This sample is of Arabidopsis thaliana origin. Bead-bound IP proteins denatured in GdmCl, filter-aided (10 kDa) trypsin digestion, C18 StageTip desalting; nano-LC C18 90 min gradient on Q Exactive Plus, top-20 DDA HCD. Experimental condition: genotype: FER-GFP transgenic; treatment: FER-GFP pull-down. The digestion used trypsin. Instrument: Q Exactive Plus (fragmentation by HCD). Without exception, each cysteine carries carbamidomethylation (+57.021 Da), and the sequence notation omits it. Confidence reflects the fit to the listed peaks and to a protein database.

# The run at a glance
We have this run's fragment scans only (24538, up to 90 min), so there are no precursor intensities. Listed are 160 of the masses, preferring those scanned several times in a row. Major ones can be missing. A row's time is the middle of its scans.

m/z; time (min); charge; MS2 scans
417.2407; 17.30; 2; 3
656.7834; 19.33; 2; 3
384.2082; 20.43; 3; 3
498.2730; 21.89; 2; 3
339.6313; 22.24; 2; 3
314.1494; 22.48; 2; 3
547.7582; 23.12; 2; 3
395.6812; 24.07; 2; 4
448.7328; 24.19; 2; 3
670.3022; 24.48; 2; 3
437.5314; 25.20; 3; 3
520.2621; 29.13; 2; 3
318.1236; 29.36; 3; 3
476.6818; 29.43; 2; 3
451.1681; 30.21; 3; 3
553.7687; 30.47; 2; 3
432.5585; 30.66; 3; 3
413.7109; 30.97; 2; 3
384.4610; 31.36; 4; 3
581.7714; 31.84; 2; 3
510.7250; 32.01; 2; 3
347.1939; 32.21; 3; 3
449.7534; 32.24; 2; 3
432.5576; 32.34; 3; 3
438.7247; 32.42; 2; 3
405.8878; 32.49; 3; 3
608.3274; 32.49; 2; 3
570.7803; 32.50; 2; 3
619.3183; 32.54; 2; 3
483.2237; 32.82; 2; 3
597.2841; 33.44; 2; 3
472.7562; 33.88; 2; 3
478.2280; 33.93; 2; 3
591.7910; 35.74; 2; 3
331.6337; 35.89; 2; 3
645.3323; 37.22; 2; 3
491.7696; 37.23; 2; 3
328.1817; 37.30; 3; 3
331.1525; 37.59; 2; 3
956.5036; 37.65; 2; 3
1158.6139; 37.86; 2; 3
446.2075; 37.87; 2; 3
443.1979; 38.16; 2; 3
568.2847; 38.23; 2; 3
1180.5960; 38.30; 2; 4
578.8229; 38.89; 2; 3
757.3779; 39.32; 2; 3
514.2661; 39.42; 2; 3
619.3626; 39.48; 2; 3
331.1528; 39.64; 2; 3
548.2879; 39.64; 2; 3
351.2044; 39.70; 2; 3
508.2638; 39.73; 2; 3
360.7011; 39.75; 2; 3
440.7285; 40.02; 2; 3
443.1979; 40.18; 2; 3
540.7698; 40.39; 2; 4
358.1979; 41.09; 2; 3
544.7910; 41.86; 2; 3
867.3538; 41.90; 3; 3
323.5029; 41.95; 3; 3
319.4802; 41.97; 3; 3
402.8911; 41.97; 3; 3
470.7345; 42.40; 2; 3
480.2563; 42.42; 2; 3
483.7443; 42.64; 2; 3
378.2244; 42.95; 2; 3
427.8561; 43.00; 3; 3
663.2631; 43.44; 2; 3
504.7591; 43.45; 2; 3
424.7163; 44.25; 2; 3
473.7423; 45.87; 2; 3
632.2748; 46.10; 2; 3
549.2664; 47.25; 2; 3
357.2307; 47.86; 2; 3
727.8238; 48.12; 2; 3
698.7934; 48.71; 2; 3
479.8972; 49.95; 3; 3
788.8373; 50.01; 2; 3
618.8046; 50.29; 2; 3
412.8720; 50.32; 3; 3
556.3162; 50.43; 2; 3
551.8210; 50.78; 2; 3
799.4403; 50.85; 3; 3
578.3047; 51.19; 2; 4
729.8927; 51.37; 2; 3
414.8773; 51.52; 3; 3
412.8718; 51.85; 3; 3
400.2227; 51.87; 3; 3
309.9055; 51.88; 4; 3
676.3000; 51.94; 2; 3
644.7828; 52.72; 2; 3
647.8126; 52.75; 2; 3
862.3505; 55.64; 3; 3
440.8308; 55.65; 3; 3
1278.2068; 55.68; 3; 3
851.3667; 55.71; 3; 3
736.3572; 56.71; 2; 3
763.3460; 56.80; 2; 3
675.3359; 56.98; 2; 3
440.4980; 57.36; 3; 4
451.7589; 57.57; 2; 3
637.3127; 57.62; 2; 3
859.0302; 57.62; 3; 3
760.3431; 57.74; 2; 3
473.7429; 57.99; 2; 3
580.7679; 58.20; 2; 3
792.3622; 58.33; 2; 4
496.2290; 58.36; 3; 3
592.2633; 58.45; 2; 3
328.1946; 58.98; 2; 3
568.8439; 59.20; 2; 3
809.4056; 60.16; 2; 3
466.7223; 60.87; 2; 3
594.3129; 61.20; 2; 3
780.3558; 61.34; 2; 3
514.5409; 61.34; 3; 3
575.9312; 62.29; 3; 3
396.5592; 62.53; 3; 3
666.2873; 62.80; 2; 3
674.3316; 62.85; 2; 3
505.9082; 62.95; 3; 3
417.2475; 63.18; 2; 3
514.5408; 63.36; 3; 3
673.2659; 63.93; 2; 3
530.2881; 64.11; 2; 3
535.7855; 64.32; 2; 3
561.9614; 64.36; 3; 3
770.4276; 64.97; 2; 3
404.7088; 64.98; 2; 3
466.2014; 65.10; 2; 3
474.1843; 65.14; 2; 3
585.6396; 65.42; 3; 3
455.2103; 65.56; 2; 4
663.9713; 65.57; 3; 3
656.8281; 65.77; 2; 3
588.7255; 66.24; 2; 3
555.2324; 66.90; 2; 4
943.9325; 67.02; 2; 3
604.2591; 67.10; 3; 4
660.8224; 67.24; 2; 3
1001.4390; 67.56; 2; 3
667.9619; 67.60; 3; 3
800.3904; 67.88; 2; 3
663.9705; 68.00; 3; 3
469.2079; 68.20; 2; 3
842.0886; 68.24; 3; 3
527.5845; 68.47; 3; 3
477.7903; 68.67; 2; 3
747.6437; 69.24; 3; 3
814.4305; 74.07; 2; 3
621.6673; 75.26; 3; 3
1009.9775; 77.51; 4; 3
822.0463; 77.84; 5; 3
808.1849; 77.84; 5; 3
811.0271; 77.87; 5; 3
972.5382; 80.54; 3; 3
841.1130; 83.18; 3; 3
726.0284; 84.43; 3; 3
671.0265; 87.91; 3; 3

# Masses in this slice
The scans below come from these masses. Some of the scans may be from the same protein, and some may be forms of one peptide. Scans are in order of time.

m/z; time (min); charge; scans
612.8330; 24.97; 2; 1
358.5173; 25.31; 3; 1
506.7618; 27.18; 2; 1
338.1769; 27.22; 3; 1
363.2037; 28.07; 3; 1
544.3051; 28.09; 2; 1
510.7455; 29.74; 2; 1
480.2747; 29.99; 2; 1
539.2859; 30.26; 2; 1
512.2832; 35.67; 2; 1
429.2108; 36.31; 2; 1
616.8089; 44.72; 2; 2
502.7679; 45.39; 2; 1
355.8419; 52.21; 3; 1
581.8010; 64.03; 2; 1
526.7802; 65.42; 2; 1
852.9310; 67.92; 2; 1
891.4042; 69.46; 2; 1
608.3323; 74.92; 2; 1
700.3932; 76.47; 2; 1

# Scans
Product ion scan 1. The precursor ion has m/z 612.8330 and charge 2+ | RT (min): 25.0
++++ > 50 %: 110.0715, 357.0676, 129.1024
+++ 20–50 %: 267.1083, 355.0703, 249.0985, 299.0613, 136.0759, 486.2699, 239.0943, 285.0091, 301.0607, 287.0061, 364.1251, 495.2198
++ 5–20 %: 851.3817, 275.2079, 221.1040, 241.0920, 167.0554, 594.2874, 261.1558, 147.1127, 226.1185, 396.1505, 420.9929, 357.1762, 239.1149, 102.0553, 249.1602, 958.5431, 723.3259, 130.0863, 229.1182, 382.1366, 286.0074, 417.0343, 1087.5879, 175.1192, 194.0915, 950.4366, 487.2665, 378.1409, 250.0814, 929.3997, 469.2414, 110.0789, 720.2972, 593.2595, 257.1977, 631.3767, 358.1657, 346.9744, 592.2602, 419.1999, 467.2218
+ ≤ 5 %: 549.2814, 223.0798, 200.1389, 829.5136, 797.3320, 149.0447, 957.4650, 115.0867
Fragment matches: 147.1127 y1+ +K; 275.2079 y2+ +K; 631.3767 y5+ +EQV; 829.5136 y7+ +VV; 1087.5879 y9+ +EE; 267.1083 b2+ +HE; 396.1505 b3+ +E; 495.2198 b4+ +V; 594.2874 b5+ +V; 723.3259 b6+ +E; 851.3817 b7+ +Q; 129.1024 y1-H2O+; 130.0863 y1-NH3+; 257.1977 y2-H2O+; 249.0985 b2-H2O+; 378.1409 b3-H2O+; 467.2218 b8-NH3++; 239.1149 a2+; 357.1762 internal VEQ; 102.0553 immonium E; 110.0715 immonium H
Possible identities:
- HEEVVEQVKK (0.99)
Protein: Probable mitochondrial-processing peptidase subunit beta, mitochondrial (MPPbeta, Q42290)

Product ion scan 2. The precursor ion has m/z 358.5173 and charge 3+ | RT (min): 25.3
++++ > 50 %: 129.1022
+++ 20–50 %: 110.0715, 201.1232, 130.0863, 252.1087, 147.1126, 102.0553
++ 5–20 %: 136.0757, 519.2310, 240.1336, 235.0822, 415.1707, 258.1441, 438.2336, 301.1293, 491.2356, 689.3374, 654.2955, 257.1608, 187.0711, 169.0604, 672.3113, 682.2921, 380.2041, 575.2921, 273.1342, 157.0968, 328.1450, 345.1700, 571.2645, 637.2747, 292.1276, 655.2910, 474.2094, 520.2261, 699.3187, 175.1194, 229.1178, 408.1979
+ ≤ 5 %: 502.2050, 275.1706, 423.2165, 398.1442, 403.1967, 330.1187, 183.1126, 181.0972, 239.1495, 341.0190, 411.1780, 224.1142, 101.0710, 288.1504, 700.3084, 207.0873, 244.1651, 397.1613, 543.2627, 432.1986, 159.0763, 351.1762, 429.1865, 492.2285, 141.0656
Fragment matches: 147.1126 y1+ +K; 275.1706 y2+ +Q; 438.2336 y3+ +Y; 575.2921 y4+ +H; 288.1504 y4++; 689.3374 y5+ +N; 345.1700 y5++; 423.2165 y7++ +GV; 229.1178 b2+ +VE; 129.1022 y1-H2O+; 130.0863 y1-NH3+; 257.1608 y2-H2O+; 672.3113 y5-NH3+; 201.1232 a2+; 258.1441 a3+; 351.1762 internal VNH; 408.1979 internal GVNH; 415.1707 internal NHY; 429.1865 internal HYQ; 101.0710 immonium Q; 102.0553 immonium E; 110.0715 immonium H; 136.0757 immonium Y
Possible identities:
- VEGVNHYQK (0.99)
Protein: NADH dehydrogenase [ubiquinone] 1 beta subcomplex subunit 10-A (At1g49140, Q9M9B4) (or a close relative)

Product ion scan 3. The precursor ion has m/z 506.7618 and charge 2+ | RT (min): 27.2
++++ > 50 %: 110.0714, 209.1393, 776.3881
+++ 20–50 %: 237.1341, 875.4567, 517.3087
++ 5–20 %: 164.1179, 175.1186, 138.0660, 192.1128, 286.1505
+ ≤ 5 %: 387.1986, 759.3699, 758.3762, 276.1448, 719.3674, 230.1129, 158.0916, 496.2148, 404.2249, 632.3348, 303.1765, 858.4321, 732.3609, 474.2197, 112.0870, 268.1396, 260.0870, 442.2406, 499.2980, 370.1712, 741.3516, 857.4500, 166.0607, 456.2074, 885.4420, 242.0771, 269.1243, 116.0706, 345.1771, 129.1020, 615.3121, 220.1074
Fragment matches: 175.1186 y1+ +R; 303.1765 y2+ +Q; 404.2249 y3+ +T; 517.3087 y4+ +L; 632.3348 y5+ +D; 719.3674 y6+ +S; 776.3881 y7+ +G; 875.4567 y8+ +V; 237.1341 b2+ +HV; 496.2148 b5+ +GSD; 158.0916 y1-NH3+; 286.1505 y2-NH3+; 387.1986 y3-NH3+; 499.2980 y4-H2O+; 615.3121 y5-NH3+; 758.3762 y7-H2O+; 857.4500 y8-H2O+; 858.4321 y8-NH3+; 276.1448 b3-H2O+; 209.1393 a2+; 230.1129 internal TQ; 242.0771 internal GSD-H2O; 260.0870 internal GSD; 110.0714 immonium H; 112.0870 immonium R-NH3
Possible identities:
- HVGSDLTQR (0.99)
Protein: Probable mitochondrial-processing peptidase subunit beta, mitochondrial (MPPbeta, Q42290)

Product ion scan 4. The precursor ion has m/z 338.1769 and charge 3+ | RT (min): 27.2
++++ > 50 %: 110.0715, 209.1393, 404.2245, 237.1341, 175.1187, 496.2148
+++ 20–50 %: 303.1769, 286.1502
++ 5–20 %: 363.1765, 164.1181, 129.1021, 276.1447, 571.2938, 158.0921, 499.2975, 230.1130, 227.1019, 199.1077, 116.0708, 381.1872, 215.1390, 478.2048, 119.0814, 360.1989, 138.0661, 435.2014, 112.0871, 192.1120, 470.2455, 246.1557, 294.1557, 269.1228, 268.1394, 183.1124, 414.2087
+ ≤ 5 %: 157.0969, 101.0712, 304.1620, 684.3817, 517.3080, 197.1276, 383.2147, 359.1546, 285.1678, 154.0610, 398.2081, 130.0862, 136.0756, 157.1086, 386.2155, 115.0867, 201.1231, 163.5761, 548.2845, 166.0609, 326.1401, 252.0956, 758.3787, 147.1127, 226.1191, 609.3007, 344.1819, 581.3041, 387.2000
The same neutral mass as scan 3, in a different charge state and at about the same time. Shared peaks include scan 3's b2+, b5+, y1+, y2+, y3+ and y4+.
Fragment matches: 175.1187 y1+ +R; 303.1769 y2+ +Q; 404.2245 y3+ +T; 517.3080 y4+ +L; 237.1341 b2+ +HV; 294.1557 b3+ +G; 381.1872 b4+ +S; 496.2148 b5+ +D; 609.3007 b6+ +L; 157.1086 y1-H2O+; 158.0921 y1-NH3+; 285.1678 y2-H2O+; 286.1502 y2-NH3+; 386.2155 y3-H2O+; 387.2000 y3-NH3+; 499.2975 y4-H2O+; 758.3787 y7-H2O+; 276.1447 b3-H2O+; 363.1765 b4-H2O+; 478.2048 b5-H2O+; 209.1393 a2+; 581.3041 a6+; 129.1021 internal VG-CO; 157.0969 internal VG; 197.1276 internal LT-H2O; 215.1390 internal LT; 230.1130 internal TQ; 359.1546 internal VGSD; 101.0712 immonium Q; 110.0715 immonium H; 112.0871 immonium R-NH3
Possible identities:
- HVGSDLTQR (0.99)
Protein: Probable mitochondrial-processing peptidase subunit beta, mitochondrial (MPPbeta, Q42290)

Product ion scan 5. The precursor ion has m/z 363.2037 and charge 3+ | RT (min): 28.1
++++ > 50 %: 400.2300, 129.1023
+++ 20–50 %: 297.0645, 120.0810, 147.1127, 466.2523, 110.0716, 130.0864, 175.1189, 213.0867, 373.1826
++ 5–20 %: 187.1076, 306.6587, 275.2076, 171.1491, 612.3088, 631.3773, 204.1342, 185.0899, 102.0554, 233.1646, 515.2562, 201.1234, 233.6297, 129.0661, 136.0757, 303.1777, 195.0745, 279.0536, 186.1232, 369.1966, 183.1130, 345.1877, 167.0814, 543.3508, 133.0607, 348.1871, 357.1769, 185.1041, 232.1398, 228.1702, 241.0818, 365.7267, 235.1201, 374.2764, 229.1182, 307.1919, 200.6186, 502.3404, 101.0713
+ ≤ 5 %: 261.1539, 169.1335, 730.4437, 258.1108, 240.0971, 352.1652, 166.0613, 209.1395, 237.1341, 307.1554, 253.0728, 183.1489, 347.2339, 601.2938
Relative to scan 1, this peptide measures about 137.06 Da lighter. The peaks in common include that scan's y1+, y2+ and y5+.
Fragment matches: 147.1127 y1+ +K; 275.2076 y2+ +K; 374.2764 y3+ +V; 631.3773 y5+ +EQ; 730.4437 y6+ +V; 365.7267 y6++; 129.1023 y1-H2O+; 130.0864 y1-NH3+; 241.0818 b2-H2O+; 102.0554 a1+; 101.0713 immonium Q
Possible identities:
- EEVVEQVKK (0.90)
Protein: Probable mitochondrial-processing peptidase subunit beta, mitochondrial (MPPbeta, Q42290)

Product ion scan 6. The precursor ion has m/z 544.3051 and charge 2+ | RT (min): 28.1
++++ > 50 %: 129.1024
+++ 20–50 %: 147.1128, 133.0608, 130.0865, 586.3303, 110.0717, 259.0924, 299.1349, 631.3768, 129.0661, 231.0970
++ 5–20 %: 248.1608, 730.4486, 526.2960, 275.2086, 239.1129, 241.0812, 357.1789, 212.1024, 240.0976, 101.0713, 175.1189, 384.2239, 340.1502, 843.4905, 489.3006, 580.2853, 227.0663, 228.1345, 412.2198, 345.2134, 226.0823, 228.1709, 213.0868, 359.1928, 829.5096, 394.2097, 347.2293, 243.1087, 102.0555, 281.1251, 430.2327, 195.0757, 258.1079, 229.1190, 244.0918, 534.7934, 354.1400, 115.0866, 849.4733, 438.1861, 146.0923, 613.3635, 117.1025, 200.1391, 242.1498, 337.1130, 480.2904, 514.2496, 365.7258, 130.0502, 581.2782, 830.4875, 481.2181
Same neutral mass as scan 5, in a different charge state and at about the same time. The peaks in common include scan 5's y1+, y2+, y5+, y6+ and y6++.
Fragment matches: 147.1128 y1+ +K; 275.2086 y2+ +K; 631.3768 y5+ +EQV; 730.4486 y6+ +V; 365.7258 y6++; 829.5096 y7+ +V; 259.0924 b2+ +EE; 129.1024 y1-H2O+; 130.0865 y1-NH3+; 613.3635 y5-H2O+; 241.0812 b2-H2O+; 340.1502 b3-H2O+; 102.0555 a1+; 231.0970 a2+; 357.1789 internal VEQ; 101.0713 immonium Q
Possible identities:
- EEVVEQVKK (0.99)
Protein: Probable mitochondrial-processing peptidase subunit beta, mitochondrial (MPPbeta, Q42290)

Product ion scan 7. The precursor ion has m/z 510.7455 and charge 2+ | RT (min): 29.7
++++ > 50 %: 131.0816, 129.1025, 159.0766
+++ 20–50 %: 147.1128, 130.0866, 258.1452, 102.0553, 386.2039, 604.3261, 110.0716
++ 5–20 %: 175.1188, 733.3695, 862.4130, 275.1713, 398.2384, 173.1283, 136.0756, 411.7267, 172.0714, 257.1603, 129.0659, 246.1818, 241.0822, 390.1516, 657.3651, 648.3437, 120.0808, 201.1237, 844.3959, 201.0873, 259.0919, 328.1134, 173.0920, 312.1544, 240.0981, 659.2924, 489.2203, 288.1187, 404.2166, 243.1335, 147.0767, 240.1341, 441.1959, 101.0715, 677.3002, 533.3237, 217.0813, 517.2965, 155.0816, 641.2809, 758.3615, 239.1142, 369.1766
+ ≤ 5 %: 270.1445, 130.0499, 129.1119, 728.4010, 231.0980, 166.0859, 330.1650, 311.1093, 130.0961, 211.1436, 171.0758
Fragment matches: 147.1128 y1+ +K; 275.1713 y2+ +Q; 404.2166 y3+ +E; 517.2965 y4+ +L; 604.3261 y5+ +S; 733.3695 y6+ +E; 862.4130 y7+ +E; 159.0766 b2+ +SA; 288.1187 b3+ +E; 129.1025 y1-H2O+; 130.0866 y1-NH3+; 257.1603 y2-H2O+; 258.1452 y2-NH3+; 386.2039 y3-H2O+; 844.3959 y7-H2O+; 131.0816 a2+; 173.0920 internal AE-CO; 173.1283 internal SL-CO; 201.0873 internal AE; 201.1237 internal SL; 217.0813 internal ES; 231.0980 internal EE-CO; 241.0822 internal EE-H2O; 243.1335 internal LE; 259.0919 internal EE; 312.1544 internal ESL-H2O; 330.1650 internal ESL; 101.0715 immonium Q; 102.0553 immonium E
Possible identities:
- SAEESLEQK (0.99)
Protein: WIT1/2 N-terminal helical bundle domain-containing protein (AXX17_At2g28560, A0A178VW20)

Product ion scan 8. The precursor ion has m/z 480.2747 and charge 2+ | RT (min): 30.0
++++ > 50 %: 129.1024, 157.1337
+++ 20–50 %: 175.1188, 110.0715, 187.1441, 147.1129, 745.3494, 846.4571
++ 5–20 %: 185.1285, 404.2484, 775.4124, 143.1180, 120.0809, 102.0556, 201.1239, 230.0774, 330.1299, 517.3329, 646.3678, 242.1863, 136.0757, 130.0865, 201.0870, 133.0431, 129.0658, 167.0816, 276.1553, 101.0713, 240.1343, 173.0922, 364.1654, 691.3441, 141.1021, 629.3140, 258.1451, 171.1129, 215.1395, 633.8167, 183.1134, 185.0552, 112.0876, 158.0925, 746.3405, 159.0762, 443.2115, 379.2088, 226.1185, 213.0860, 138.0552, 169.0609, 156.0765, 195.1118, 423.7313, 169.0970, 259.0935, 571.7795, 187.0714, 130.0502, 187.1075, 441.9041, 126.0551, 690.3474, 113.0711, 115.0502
Fragment matches: 147.1129 y1+ +K; 276.1553 y2+ +E; 404.2484 y3+ +K; 517.3329 y4+ +L; 646.3678 y5+ +E; 775.4124 y6+ +E; 846.4571 y7+ +A; 423.7313 y7++; 185.1285 b2+ +LA; 443.2115 b4+ +EE; 129.1024 y1-H2O+; 130.0865 y1-NH3+; 258.1451 y2-H2O+; 379.2088 y6-H2O++; 157.1337 a2+; 330.1299 internal AEE; 102.0556 immonium E
Possible identities:
- LAEELKEK (0.99)
Protein: WIT1/2 N-terminal helical bundle domain-containing protein (AXX17_At2g28560, A0A178VW20)

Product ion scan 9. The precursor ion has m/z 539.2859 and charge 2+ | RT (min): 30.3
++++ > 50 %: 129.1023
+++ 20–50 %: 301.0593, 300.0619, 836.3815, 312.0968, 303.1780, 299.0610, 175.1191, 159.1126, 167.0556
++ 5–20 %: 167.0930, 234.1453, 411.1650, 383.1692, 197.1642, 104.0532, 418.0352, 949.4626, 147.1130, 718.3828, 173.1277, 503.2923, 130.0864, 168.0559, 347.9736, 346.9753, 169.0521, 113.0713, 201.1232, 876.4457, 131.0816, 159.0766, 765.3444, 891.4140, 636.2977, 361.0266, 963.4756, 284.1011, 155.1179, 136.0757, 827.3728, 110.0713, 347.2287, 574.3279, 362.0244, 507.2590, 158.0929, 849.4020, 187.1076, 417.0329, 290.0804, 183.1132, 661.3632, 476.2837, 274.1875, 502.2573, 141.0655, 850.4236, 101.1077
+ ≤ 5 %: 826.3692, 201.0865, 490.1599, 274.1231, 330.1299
Fragment matches: 147.1130 y1+ +K; 234.1453 y2+ +S; 347.2287 y3+ +L; 507.2590 y4+ +C; 636.2977 y5+ +E; 765.3444 y6+ +E; 836.3815 y7+ +A; 949.4626 y8+ +I; 129.1023 y1-H2O+; 130.0864 y1-NH3+; 101.1077 a1+
Possible identities:
- KIAEECLSK (0.99)
Protein: Leucine--tRNA ligase, cytoplasmic (At1g09620, F4I116)

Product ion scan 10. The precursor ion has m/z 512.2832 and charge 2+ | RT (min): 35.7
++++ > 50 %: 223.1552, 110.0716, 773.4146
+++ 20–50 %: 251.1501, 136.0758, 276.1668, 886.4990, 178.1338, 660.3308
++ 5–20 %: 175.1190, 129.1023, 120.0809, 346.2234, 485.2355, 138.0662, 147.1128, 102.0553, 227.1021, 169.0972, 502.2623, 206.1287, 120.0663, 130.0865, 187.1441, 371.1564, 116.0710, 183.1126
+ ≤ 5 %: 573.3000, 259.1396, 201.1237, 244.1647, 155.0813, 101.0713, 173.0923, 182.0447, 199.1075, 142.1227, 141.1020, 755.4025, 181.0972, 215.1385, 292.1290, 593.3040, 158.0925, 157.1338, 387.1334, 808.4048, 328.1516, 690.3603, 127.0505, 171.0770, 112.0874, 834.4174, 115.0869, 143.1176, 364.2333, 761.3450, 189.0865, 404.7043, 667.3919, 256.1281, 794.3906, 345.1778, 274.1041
Fragment matches: 175.1190 y1+ +R; 276.1668 y2+ +T; 502.2623 y4+ +PE; 573.3000 y5+ +A; 660.3308 y6+ +S; 773.4146 y7+ +L; 886.4990 y8+ +I; 251.1501 b2+ +HI; 364.2333 b3+ +L; 158.0925 y1-NH3+; 259.1396 y2-NH3+; 485.2355 y4-NH3+; 755.4025 y7-H2O+; 346.2234 b3-H2O+; 223.1552 a2+; 141.1020 internal AP-CO; 169.0972 internal AP; 183.1126 internal LS-H2O; 199.1075 internal PE-CO; 201.1237 internal LS; 227.1021 internal PE; 256.1281 internal SAP; 328.1516 internal PET; 102.0553 immonium E; 110.0716 immonium H; 112.0874 immonium R-NH3
Possible identities:
- HILSAPETR (0.99)
Protein: Probable mitochondrial-processing peptidase subunit beta, mitochondrial (MPPbeta, Q42290)

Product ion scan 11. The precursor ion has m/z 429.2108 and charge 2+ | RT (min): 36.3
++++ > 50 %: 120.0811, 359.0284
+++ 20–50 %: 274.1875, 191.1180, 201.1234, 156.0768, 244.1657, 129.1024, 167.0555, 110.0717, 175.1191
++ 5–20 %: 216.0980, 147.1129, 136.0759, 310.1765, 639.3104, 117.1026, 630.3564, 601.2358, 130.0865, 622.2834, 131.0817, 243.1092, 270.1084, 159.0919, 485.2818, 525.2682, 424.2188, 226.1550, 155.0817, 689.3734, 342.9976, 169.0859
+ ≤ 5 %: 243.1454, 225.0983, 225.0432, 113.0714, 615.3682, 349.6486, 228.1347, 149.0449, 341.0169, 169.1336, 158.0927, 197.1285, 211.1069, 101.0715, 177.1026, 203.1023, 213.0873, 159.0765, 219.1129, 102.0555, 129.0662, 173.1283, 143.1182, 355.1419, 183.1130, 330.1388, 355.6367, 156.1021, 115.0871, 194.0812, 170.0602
Fragment matches: 147.1129 y1+ +K; 310.1765 y2+ +Y; 424.2188 y3+ +N; 525.2682 y4+ +T; 639.3104 y5+ +N; 219.1129 b2+ +AF; 129.1024 y1-H2O+; 130.0865 y1-NH3+; 622.2834 y5-NH3+; 191.1180 a2+; 330.1388 internal NTN; 120.0811 immonium F; 136.0759 immonium Y
Possible identities:
- AFNTNYK (0.85)
Protein: Probable mitochondrial-processing peptidase subunit beta, mitochondrial (MPPbeta, Q42290)

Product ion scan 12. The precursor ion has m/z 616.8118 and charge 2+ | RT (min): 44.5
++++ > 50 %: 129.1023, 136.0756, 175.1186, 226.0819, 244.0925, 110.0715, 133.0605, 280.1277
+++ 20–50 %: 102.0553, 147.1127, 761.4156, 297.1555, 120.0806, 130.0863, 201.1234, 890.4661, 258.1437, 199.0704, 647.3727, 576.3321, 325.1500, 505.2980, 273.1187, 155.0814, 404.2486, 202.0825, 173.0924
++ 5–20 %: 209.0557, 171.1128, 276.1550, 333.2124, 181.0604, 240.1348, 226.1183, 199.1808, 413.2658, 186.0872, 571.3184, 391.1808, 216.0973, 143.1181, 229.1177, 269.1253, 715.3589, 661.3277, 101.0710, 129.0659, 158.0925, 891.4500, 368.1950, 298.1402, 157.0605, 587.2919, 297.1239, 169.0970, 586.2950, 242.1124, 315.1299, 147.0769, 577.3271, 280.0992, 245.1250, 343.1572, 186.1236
Fragment matches: 147.1127 y1+ +K; 333.2124 y3+ +SV; 404.2486 y4+ +A; 505.2980 y5+ +T; 576.3321 y6+ +A; 647.3727 y7+ +A; 761.4156 y8+ +N; 890.4661 y9+ +E; 244.0925 b2+ +EN; 343.1572 b3+ +V; 129.1023 y1-H2O+; 130.0863 y1-NH3+; 226.0819 b2-H2O+; 325.1500 b3-H2O+; 102.0553 a1+; 216.0973 a2+; 240.1348 internal ASV-H2O; 258.1437 internal ASV; 315.1299 internal ENA
Possible identities:
- ENVENAATASVK (0.99)
Protein: WIT1/2 N-terminal helical bundle domain-containing protein (AXX17_At2g28560, A0A178VW20)

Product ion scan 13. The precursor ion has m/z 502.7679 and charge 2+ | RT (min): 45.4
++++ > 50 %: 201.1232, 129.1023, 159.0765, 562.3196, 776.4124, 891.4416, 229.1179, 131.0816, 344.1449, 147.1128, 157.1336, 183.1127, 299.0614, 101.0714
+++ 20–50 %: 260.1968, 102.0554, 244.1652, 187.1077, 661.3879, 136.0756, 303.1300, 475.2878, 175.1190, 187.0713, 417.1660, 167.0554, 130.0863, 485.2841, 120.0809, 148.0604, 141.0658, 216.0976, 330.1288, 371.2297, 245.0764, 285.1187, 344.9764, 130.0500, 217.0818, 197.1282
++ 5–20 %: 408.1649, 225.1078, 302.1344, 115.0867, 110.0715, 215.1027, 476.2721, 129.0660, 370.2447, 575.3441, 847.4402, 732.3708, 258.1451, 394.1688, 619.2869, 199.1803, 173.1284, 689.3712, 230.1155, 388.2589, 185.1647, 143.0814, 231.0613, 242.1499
Fragment matches: 147.1128 y1+ +K; 260.1968 y2+ +L; 388.2589 y3+ +Q; 475.2878 y4+ +S; 562.3196 y5+ +S; 661.3879 y6+ +V; 776.4124 y7+ +D; 891.4416 y8+ +D; 229.1179 b2+ +ID; 344.1449 b3+ +D; 129.1023 y1-H2O+; 130.0863 y1-NH3+; 370.2447 y3-H2O+; 371.2297 y3-NH3+; 201.1232 a2+; 285.1187 internal SSQ-H2O; 302.1344 internal DVS; 303.1300 internal SSQ; 330.1288 internal DDV; 101.0714 immonium Q
Possible identities:
- IDDVSSQLK (0.99)
Protein: hypothetical protein (AT9943_LOCUS3095, A0A7G2DYR0)

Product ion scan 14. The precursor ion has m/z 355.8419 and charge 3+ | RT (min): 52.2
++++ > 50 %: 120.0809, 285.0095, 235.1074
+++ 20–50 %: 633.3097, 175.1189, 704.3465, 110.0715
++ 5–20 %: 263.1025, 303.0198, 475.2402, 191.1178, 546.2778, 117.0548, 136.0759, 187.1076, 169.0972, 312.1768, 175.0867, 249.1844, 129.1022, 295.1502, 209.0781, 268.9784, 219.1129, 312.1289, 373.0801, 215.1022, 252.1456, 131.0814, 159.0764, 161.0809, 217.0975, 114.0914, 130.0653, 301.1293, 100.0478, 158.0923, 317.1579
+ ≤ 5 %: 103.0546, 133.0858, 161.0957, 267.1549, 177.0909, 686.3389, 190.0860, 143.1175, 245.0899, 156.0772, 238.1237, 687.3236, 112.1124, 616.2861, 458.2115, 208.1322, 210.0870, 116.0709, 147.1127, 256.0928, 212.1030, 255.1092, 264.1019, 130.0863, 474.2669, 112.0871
Fragment matches: 175.1189 y1+ +R; 312.1768 y2+ +H; 475.2402 y3+ +Y; 238.1237 y3++; 546.2778 y4+ +A; 633.3097 y5+ +S; 317.1579 y5++; 704.3465 y6+ +A; 215.1022 b2+ +VD; 158.0923 y1-NH3+; 295.1502 y2-NH3+; 458.2115 y3-NH3+; 616.2861 y5-NH3+; 686.3389 y6-H2O+; 687.3236 y6-NH3+; 187.1076 a2+; 131.0814 internal AS-CO; 159.0764 internal AS; 191.1178 internal FA-CO; 219.1129 internal FA; 235.1074 internal AY; 263.1025 internal DF; 301.1293 internal YH; 110.0715 immonium H; 112.0871 immonium R-NH3; 120.0809 immonium F; 136.0759 immonium Y
Possible identities:
- VDFASAYHR (0.99)
Protein: Leucine--tRNA ligase, cytoplasmic (At1g09620, F4I116)

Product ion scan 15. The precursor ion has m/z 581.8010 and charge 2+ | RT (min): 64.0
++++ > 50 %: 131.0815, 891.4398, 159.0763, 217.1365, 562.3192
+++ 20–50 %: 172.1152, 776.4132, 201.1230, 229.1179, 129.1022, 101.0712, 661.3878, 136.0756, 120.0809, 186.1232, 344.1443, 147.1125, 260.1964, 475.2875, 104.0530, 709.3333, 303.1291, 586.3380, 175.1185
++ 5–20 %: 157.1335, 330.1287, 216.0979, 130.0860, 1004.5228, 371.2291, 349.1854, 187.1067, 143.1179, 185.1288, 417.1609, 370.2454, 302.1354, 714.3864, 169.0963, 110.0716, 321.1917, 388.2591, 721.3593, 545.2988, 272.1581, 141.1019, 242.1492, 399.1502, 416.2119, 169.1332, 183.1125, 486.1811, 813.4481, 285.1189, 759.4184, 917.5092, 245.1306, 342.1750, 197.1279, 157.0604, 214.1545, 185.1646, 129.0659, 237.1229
Relative to scan 13, this peptide measures about 158.07 Da heavier. Recurring here: that scan's y1+, y2+, y3+, y4+, y5+, y6+, y7+ and y8+.
Fragment matches: 147.1125 y1+ +K; 260.1964 y2+ +L; 388.2591 y3+ +Q; 475.2875 y4+ +S; 562.3192 y5+ +S; 661.3878 y6+ +V; 776.4132 y7+ +D; 891.4398 y8+ +D; 1004.5228 y9+ +I; 159.0763 b2+ +SA; 272.1581 b3+ +I; 129.1022 y1-H2O+; 130.0860 y1-NH3+; 370.2454 y3-H2O+; 371.2291 y3-NH3+; 131.0815 a2+; 285.1189 internal SSQ-H2O; 302.1354 internal DVS; 303.1291 internal SSQ; 330.1287 internal DDV; 344.1443 internal IDD; 416.2119 internal SSQL; 417.1609 internal DDVS; 101.0712 immonium Q
Possible identities:
- SAIDDVSSQLK (0.99)
Protein: hypothetical protein (AT9943_LOCUS3095, A0A7G2DYR0)

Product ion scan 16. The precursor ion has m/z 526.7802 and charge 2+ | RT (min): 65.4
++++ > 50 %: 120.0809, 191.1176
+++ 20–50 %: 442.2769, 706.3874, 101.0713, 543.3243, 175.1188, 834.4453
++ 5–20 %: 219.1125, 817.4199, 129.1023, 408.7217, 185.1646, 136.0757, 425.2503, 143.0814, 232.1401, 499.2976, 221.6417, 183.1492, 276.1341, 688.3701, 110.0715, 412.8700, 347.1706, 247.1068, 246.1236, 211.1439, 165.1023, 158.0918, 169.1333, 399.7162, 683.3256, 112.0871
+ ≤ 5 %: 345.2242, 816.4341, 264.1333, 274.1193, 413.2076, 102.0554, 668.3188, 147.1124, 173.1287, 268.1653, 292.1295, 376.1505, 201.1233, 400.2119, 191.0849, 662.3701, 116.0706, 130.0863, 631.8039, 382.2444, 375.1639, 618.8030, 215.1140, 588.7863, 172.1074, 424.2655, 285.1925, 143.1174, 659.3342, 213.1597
Fragment matches: 175.1188 y1+ +R; 232.1401 y2+ +G; 345.2242 y3+ +L; 442.2769 y4+ +P; 221.6417 y4++; 543.3243 y5+ +T; 706.3874 y6+ +Y; 834.4453 y7+ +Q; 219.1125 b2+ +AF; 347.1706 b3+ +Q; 158.0918 y1-NH3+; 215.1140 y2-NH3+; 424.2655 y4-H2O+; 425.2503 y4-NH3+; 688.3701 y6-H2O+; 816.4341 y7-H2O+; 817.4199 y7-NH3+; 408.7217 y7-H2O++; 191.1176 a2+; 183.1492 internal PL-CO; 211.1439 internal PL; 264.1333 internal QY-CO; 268.1653 internal PLG; 276.1341 internal FQ; 292.1295 internal QY; 101.0713 immonium Q; 112.0871 immonium R-NH3; 120.0809 immonium F; 136.0757 immonium Y
Possible identities:
- AFQYTPLGR (0.99)
Protein: Probable mitochondrial-processing peptidase subunit beta, mitochondrial (MPPbeta, Q42290)

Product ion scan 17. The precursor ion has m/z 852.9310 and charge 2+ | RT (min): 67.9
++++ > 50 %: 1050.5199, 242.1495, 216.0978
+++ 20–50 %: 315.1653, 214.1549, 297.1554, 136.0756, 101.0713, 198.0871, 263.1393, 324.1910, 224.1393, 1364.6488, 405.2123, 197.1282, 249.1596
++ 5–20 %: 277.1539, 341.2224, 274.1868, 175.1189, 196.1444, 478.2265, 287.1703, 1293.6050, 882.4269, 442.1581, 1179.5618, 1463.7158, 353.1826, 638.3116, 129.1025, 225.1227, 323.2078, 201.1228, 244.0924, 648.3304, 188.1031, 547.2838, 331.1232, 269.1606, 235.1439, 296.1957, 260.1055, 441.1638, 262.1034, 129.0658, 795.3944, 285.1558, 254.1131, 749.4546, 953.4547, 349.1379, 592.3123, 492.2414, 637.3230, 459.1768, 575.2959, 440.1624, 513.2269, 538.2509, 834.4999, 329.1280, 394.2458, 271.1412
Fragment matches: 175.1189 y1+ +R; 274.1868 y2+ +V; 547.2838 y5+ +GSE; 648.3304 y6+ +T; 795.3944 y7+ +F; 882.4269 y8+ +S; 1050.5199 y10+ +PA; 1179.5618 y11+ +E; 1293.6050 y12+ +N; 1364.6488 y13+ +A; 1463.7158 y14+ +V; 242.1495 b2+ +QL; 341.2224 b3+ +V; 224.1393 b2-H2O+; 225.1227 b2-NH3+; 323.2078 b3-H2O+; 324.1910 b3-NH3+; 394.2458 b4-H2O+; 637.3230 b6-H2O+; 638.3116 b6-NH3+; 101.0713 a1+; 214.1549 a2+; 216.0978 internal NE-CO; 244.0924 internal NE; 285.1558 internal VAN
Possible identities:
- QLVANEPASFTGSEVR (0.99)
Protein: Probable mitochondrial-processing peptidase subunit beta, mitochondrial (MPPbeta, Q42290)

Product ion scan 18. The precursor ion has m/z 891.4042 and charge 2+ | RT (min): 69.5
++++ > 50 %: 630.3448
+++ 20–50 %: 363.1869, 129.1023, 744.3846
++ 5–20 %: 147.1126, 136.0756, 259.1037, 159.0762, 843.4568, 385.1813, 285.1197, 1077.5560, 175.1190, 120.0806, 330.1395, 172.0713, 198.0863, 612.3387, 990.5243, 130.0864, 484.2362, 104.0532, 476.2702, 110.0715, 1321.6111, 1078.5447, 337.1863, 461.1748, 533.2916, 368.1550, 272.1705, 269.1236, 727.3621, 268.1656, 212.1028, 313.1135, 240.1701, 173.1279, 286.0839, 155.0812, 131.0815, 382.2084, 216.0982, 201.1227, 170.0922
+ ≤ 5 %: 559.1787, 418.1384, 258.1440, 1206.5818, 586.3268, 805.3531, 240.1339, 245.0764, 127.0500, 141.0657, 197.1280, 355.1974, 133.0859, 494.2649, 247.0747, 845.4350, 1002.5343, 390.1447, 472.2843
Fragment matches: 147.1126 y1+ +K; 363.1869 y3+ +SE; 476.2702 y4+ +I; 533.2916 y5+ +G; 630.3448 y6+ +P; 744.3846 y7+ +N; 843.4568 y8+ +V; 990.5243 y9+ +F; 1077.5560 y10+ +S; 159.0762 b2+ +AS; 216.0982 b3+ +G; 330.1395 b4+ +N; 129.1023 y1-H2O+; 130.0864 y1-NH3+; 258.1440 y2-H2O+; 612.3387 y6-H2O+; 727.3621 y7-NH3+; 141.0657 b2-H2O+; 198.0863 b3-H2O+; 313.1135 b4-NH3+; 559.1787 b6-NH3+; 131.0815 a2+; 155.0812 internal PG; 172.0713 internal GN; 173.1279 internal IS-CO; 201.1227 internal IS; 212.1028 internal NP; 245.0764 internal DE; 247.0747 internal MD; 259.1037 internal SGN; 268.1656 internal PGI; 269.1236 internal NPG; 355.1974 internal PGIS; 382.2084 internal NPGI; 390.1447 internal SGNM; 418.1384 internal GNMD; 484.2362 internal PGISE; 104.0532 immonium M; 120.0806 immonium F
Possible identities:
- ASGNMDESFVNPGISEK (0.99)
Protein: ATP-dependent zinc metalloprotease FTSH 11, chloroplastic/mitochondrial (FTSH11, Q9FGM0)

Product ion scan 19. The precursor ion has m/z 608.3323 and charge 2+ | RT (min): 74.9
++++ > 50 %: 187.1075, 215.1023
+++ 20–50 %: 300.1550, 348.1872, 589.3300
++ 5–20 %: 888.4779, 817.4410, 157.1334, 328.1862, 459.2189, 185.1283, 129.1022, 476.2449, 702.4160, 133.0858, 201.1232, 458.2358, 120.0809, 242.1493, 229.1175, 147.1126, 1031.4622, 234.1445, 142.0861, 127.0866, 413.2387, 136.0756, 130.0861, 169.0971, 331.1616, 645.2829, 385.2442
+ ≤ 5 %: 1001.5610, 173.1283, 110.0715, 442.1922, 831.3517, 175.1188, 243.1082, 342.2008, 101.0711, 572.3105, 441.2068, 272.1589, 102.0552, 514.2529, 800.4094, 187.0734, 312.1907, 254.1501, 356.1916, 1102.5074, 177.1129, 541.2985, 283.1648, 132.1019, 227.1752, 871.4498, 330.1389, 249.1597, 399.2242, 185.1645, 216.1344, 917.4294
Fragment matches: 147.1126 y1+ +K; 234.1445 y2+ +S; 348.1872 y3+ +N; 476.2449 y4+ +Q; 589.3300 y5+ +L; 702.4160 y6+ +I; 817.4410 y7+ +D; 888.4779 y8+ +A; 1001.5610 y9+ +L; 215.1023 b2+ +DV; 328.1862 b3+ +L; 399.2242 b4+ +A; 514.2529 b5+ +D; 129.1022 y1-H2O+; 130.0861 y1-NH3+; 216.1344 y2-H2O+; 331.1616 y3-NH3+; 458.2358 y4-H2O+; 459.2189 y4-NH3+; 800.4094 y7-NH3+; 871.4498 y8-NH3+; 187.1075 a2+; 157.1334 internal LA-CO; 185.1283 internal LA; 201.1232 internal DI-CO; 227.1752 internal IL; 229.1175 internal DI; 242.1493 internal LQ; 243.1082 internal QN; 300.1550 internal LAD; 330.1389 internal QNS; 342.2008 internal DIL; 356.1916 internal LQN; 413.2387 internal LADI; 101.0711 immonium Q
Possible identities:
- DVLADILQNSK (0.99)
Protein: Probable mitochondrial-processing peptidase subunit beta, mitochondrial (MPPbeta, Q42290)

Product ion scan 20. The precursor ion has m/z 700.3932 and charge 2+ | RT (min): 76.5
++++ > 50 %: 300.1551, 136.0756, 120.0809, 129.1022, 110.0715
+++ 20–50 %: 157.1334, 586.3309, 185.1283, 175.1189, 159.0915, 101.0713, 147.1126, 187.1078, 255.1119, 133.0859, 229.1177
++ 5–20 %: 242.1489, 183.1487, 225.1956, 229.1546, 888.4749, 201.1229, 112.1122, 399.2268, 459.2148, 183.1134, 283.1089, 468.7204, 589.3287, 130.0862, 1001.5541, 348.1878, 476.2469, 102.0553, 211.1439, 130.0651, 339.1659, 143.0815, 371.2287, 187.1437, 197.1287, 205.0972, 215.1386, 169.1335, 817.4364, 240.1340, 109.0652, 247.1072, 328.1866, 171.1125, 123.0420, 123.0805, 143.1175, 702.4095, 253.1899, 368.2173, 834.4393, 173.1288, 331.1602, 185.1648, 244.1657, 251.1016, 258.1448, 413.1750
Compared with scan 19, the neutral mass is about 184.12 Da heavier. Shared peaks include scan 19's y1+, y3+, y4+, y5+, y6+, y7+, y8+ and y9+. Shifted by that mass: scan 19's b2+ to 399.2268 (b4+ here).
Fragment matches: 147.1126 y1+ +K; 348.1878 y3+ +NS; 476.2469 y4+ +Q; 589.3287 y5+ +L; 702.4095 y6+ +I; 817.4364 y7+ +D; 888.4749 y8+ +A; 1001.5541 y9+ +L; 185.1283 b2+ +AL; 300.1551 b3+ +D; 399.2268 b4+ +V; 129.1022 y1-H2O+; 130.0862 y1-NH3+; 331.1602 y3-NH3+; 459.2148 y4-NH3+; 157.1334 a2+; 371.2287 a4+; 328.1866 internal LDV; 101.0713 immonium Q
Possible identities:
- ALDVLADILQNSK (0.99)
Protein: Probable mitochondrial-processing peptidase subunit beta, mitochondrial (MPPbeta, Q42290)

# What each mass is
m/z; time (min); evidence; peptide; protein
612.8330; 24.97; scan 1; HEEVVEQVKK; MPPbeta
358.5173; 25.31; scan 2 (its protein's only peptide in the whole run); VEGVNHYQK; At1g49140 (or a close relative) (rests on one peptide)
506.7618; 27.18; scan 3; HVGSDLTQR; MPPbeta
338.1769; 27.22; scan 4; HVGSDLTQR; MPPbeta
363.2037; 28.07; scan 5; EEVVEQVKK; MPPbeta
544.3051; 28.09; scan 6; EEVVEQVKK; MPPbeta
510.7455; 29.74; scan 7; SAEESLEQK; WIT1/2 N-terminal helical bundle domain-containing protein (A0A178VW20)
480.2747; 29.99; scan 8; LAEELKEK; WIT1/2 N-terminal helical bundle domain-containing protein (A0A178VW20)
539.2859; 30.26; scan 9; KIAEECLSK; At1g09620
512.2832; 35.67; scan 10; HILSAPETR; MPPbeta
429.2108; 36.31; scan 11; AFNTNYK; MPPbeta
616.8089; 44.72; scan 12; ENVENAATASVK; WIT1/2 N-terminal helical bundle domain-containing protein (A0A178VW20)
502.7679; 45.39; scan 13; IDDVSSQLK; hypothetical protein (A0A7G2DYR0)
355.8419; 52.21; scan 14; VDFASAYHR; At1g09620
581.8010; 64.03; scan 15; SAIDDVSSQLK; hypothetical protein (A0A7G2DYR0)
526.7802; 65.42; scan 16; AFQYTPLGR; MPPbeta
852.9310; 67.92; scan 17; QLVANEPASFTGSEVR; MPPbeta
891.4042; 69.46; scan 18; ASGNMDESFVNPGISEK; FTSH11
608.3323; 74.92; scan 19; DVLADILQNSK; MPPbeta
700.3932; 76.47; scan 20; ALDVLADILQNSK; MPPbeta

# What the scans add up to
- Scans 1, 3, 4, 5, 6, 10, 11, 16, 17, 19 and 20: 9 peptides of Probable mitochondrial-processing peptidase subunit beta, mitochondrial (MPPbeta, Q42290). These scans cover residues 90-98, 193-205, 241-249, 289-298, 312-327, 374-382 and 394-400 of its 531 residues.
- Scans 7, 8 and 12: 3 peptides of WIT1/2 N-terminal helical bundle domain-containing protein (AXX17_At2g28560, A0A178VW20). These scans cover residues 363-370, 771-779 and 1150-1161 of its 1333 residues.
- Scans 9 and 14: 2 peptides of Leucine--tRNA ligase, cytoplasmic (At1g09620, F4I116). These scans cover residues 70-78 and 544-552 of its 1091 residues.
- Scans 13 and 15: 2 peptides of hypothetical protein (AT9943_LOCUS3095, A0A7G2DYR0). These scans cover residues 234-244 of its 263 residues.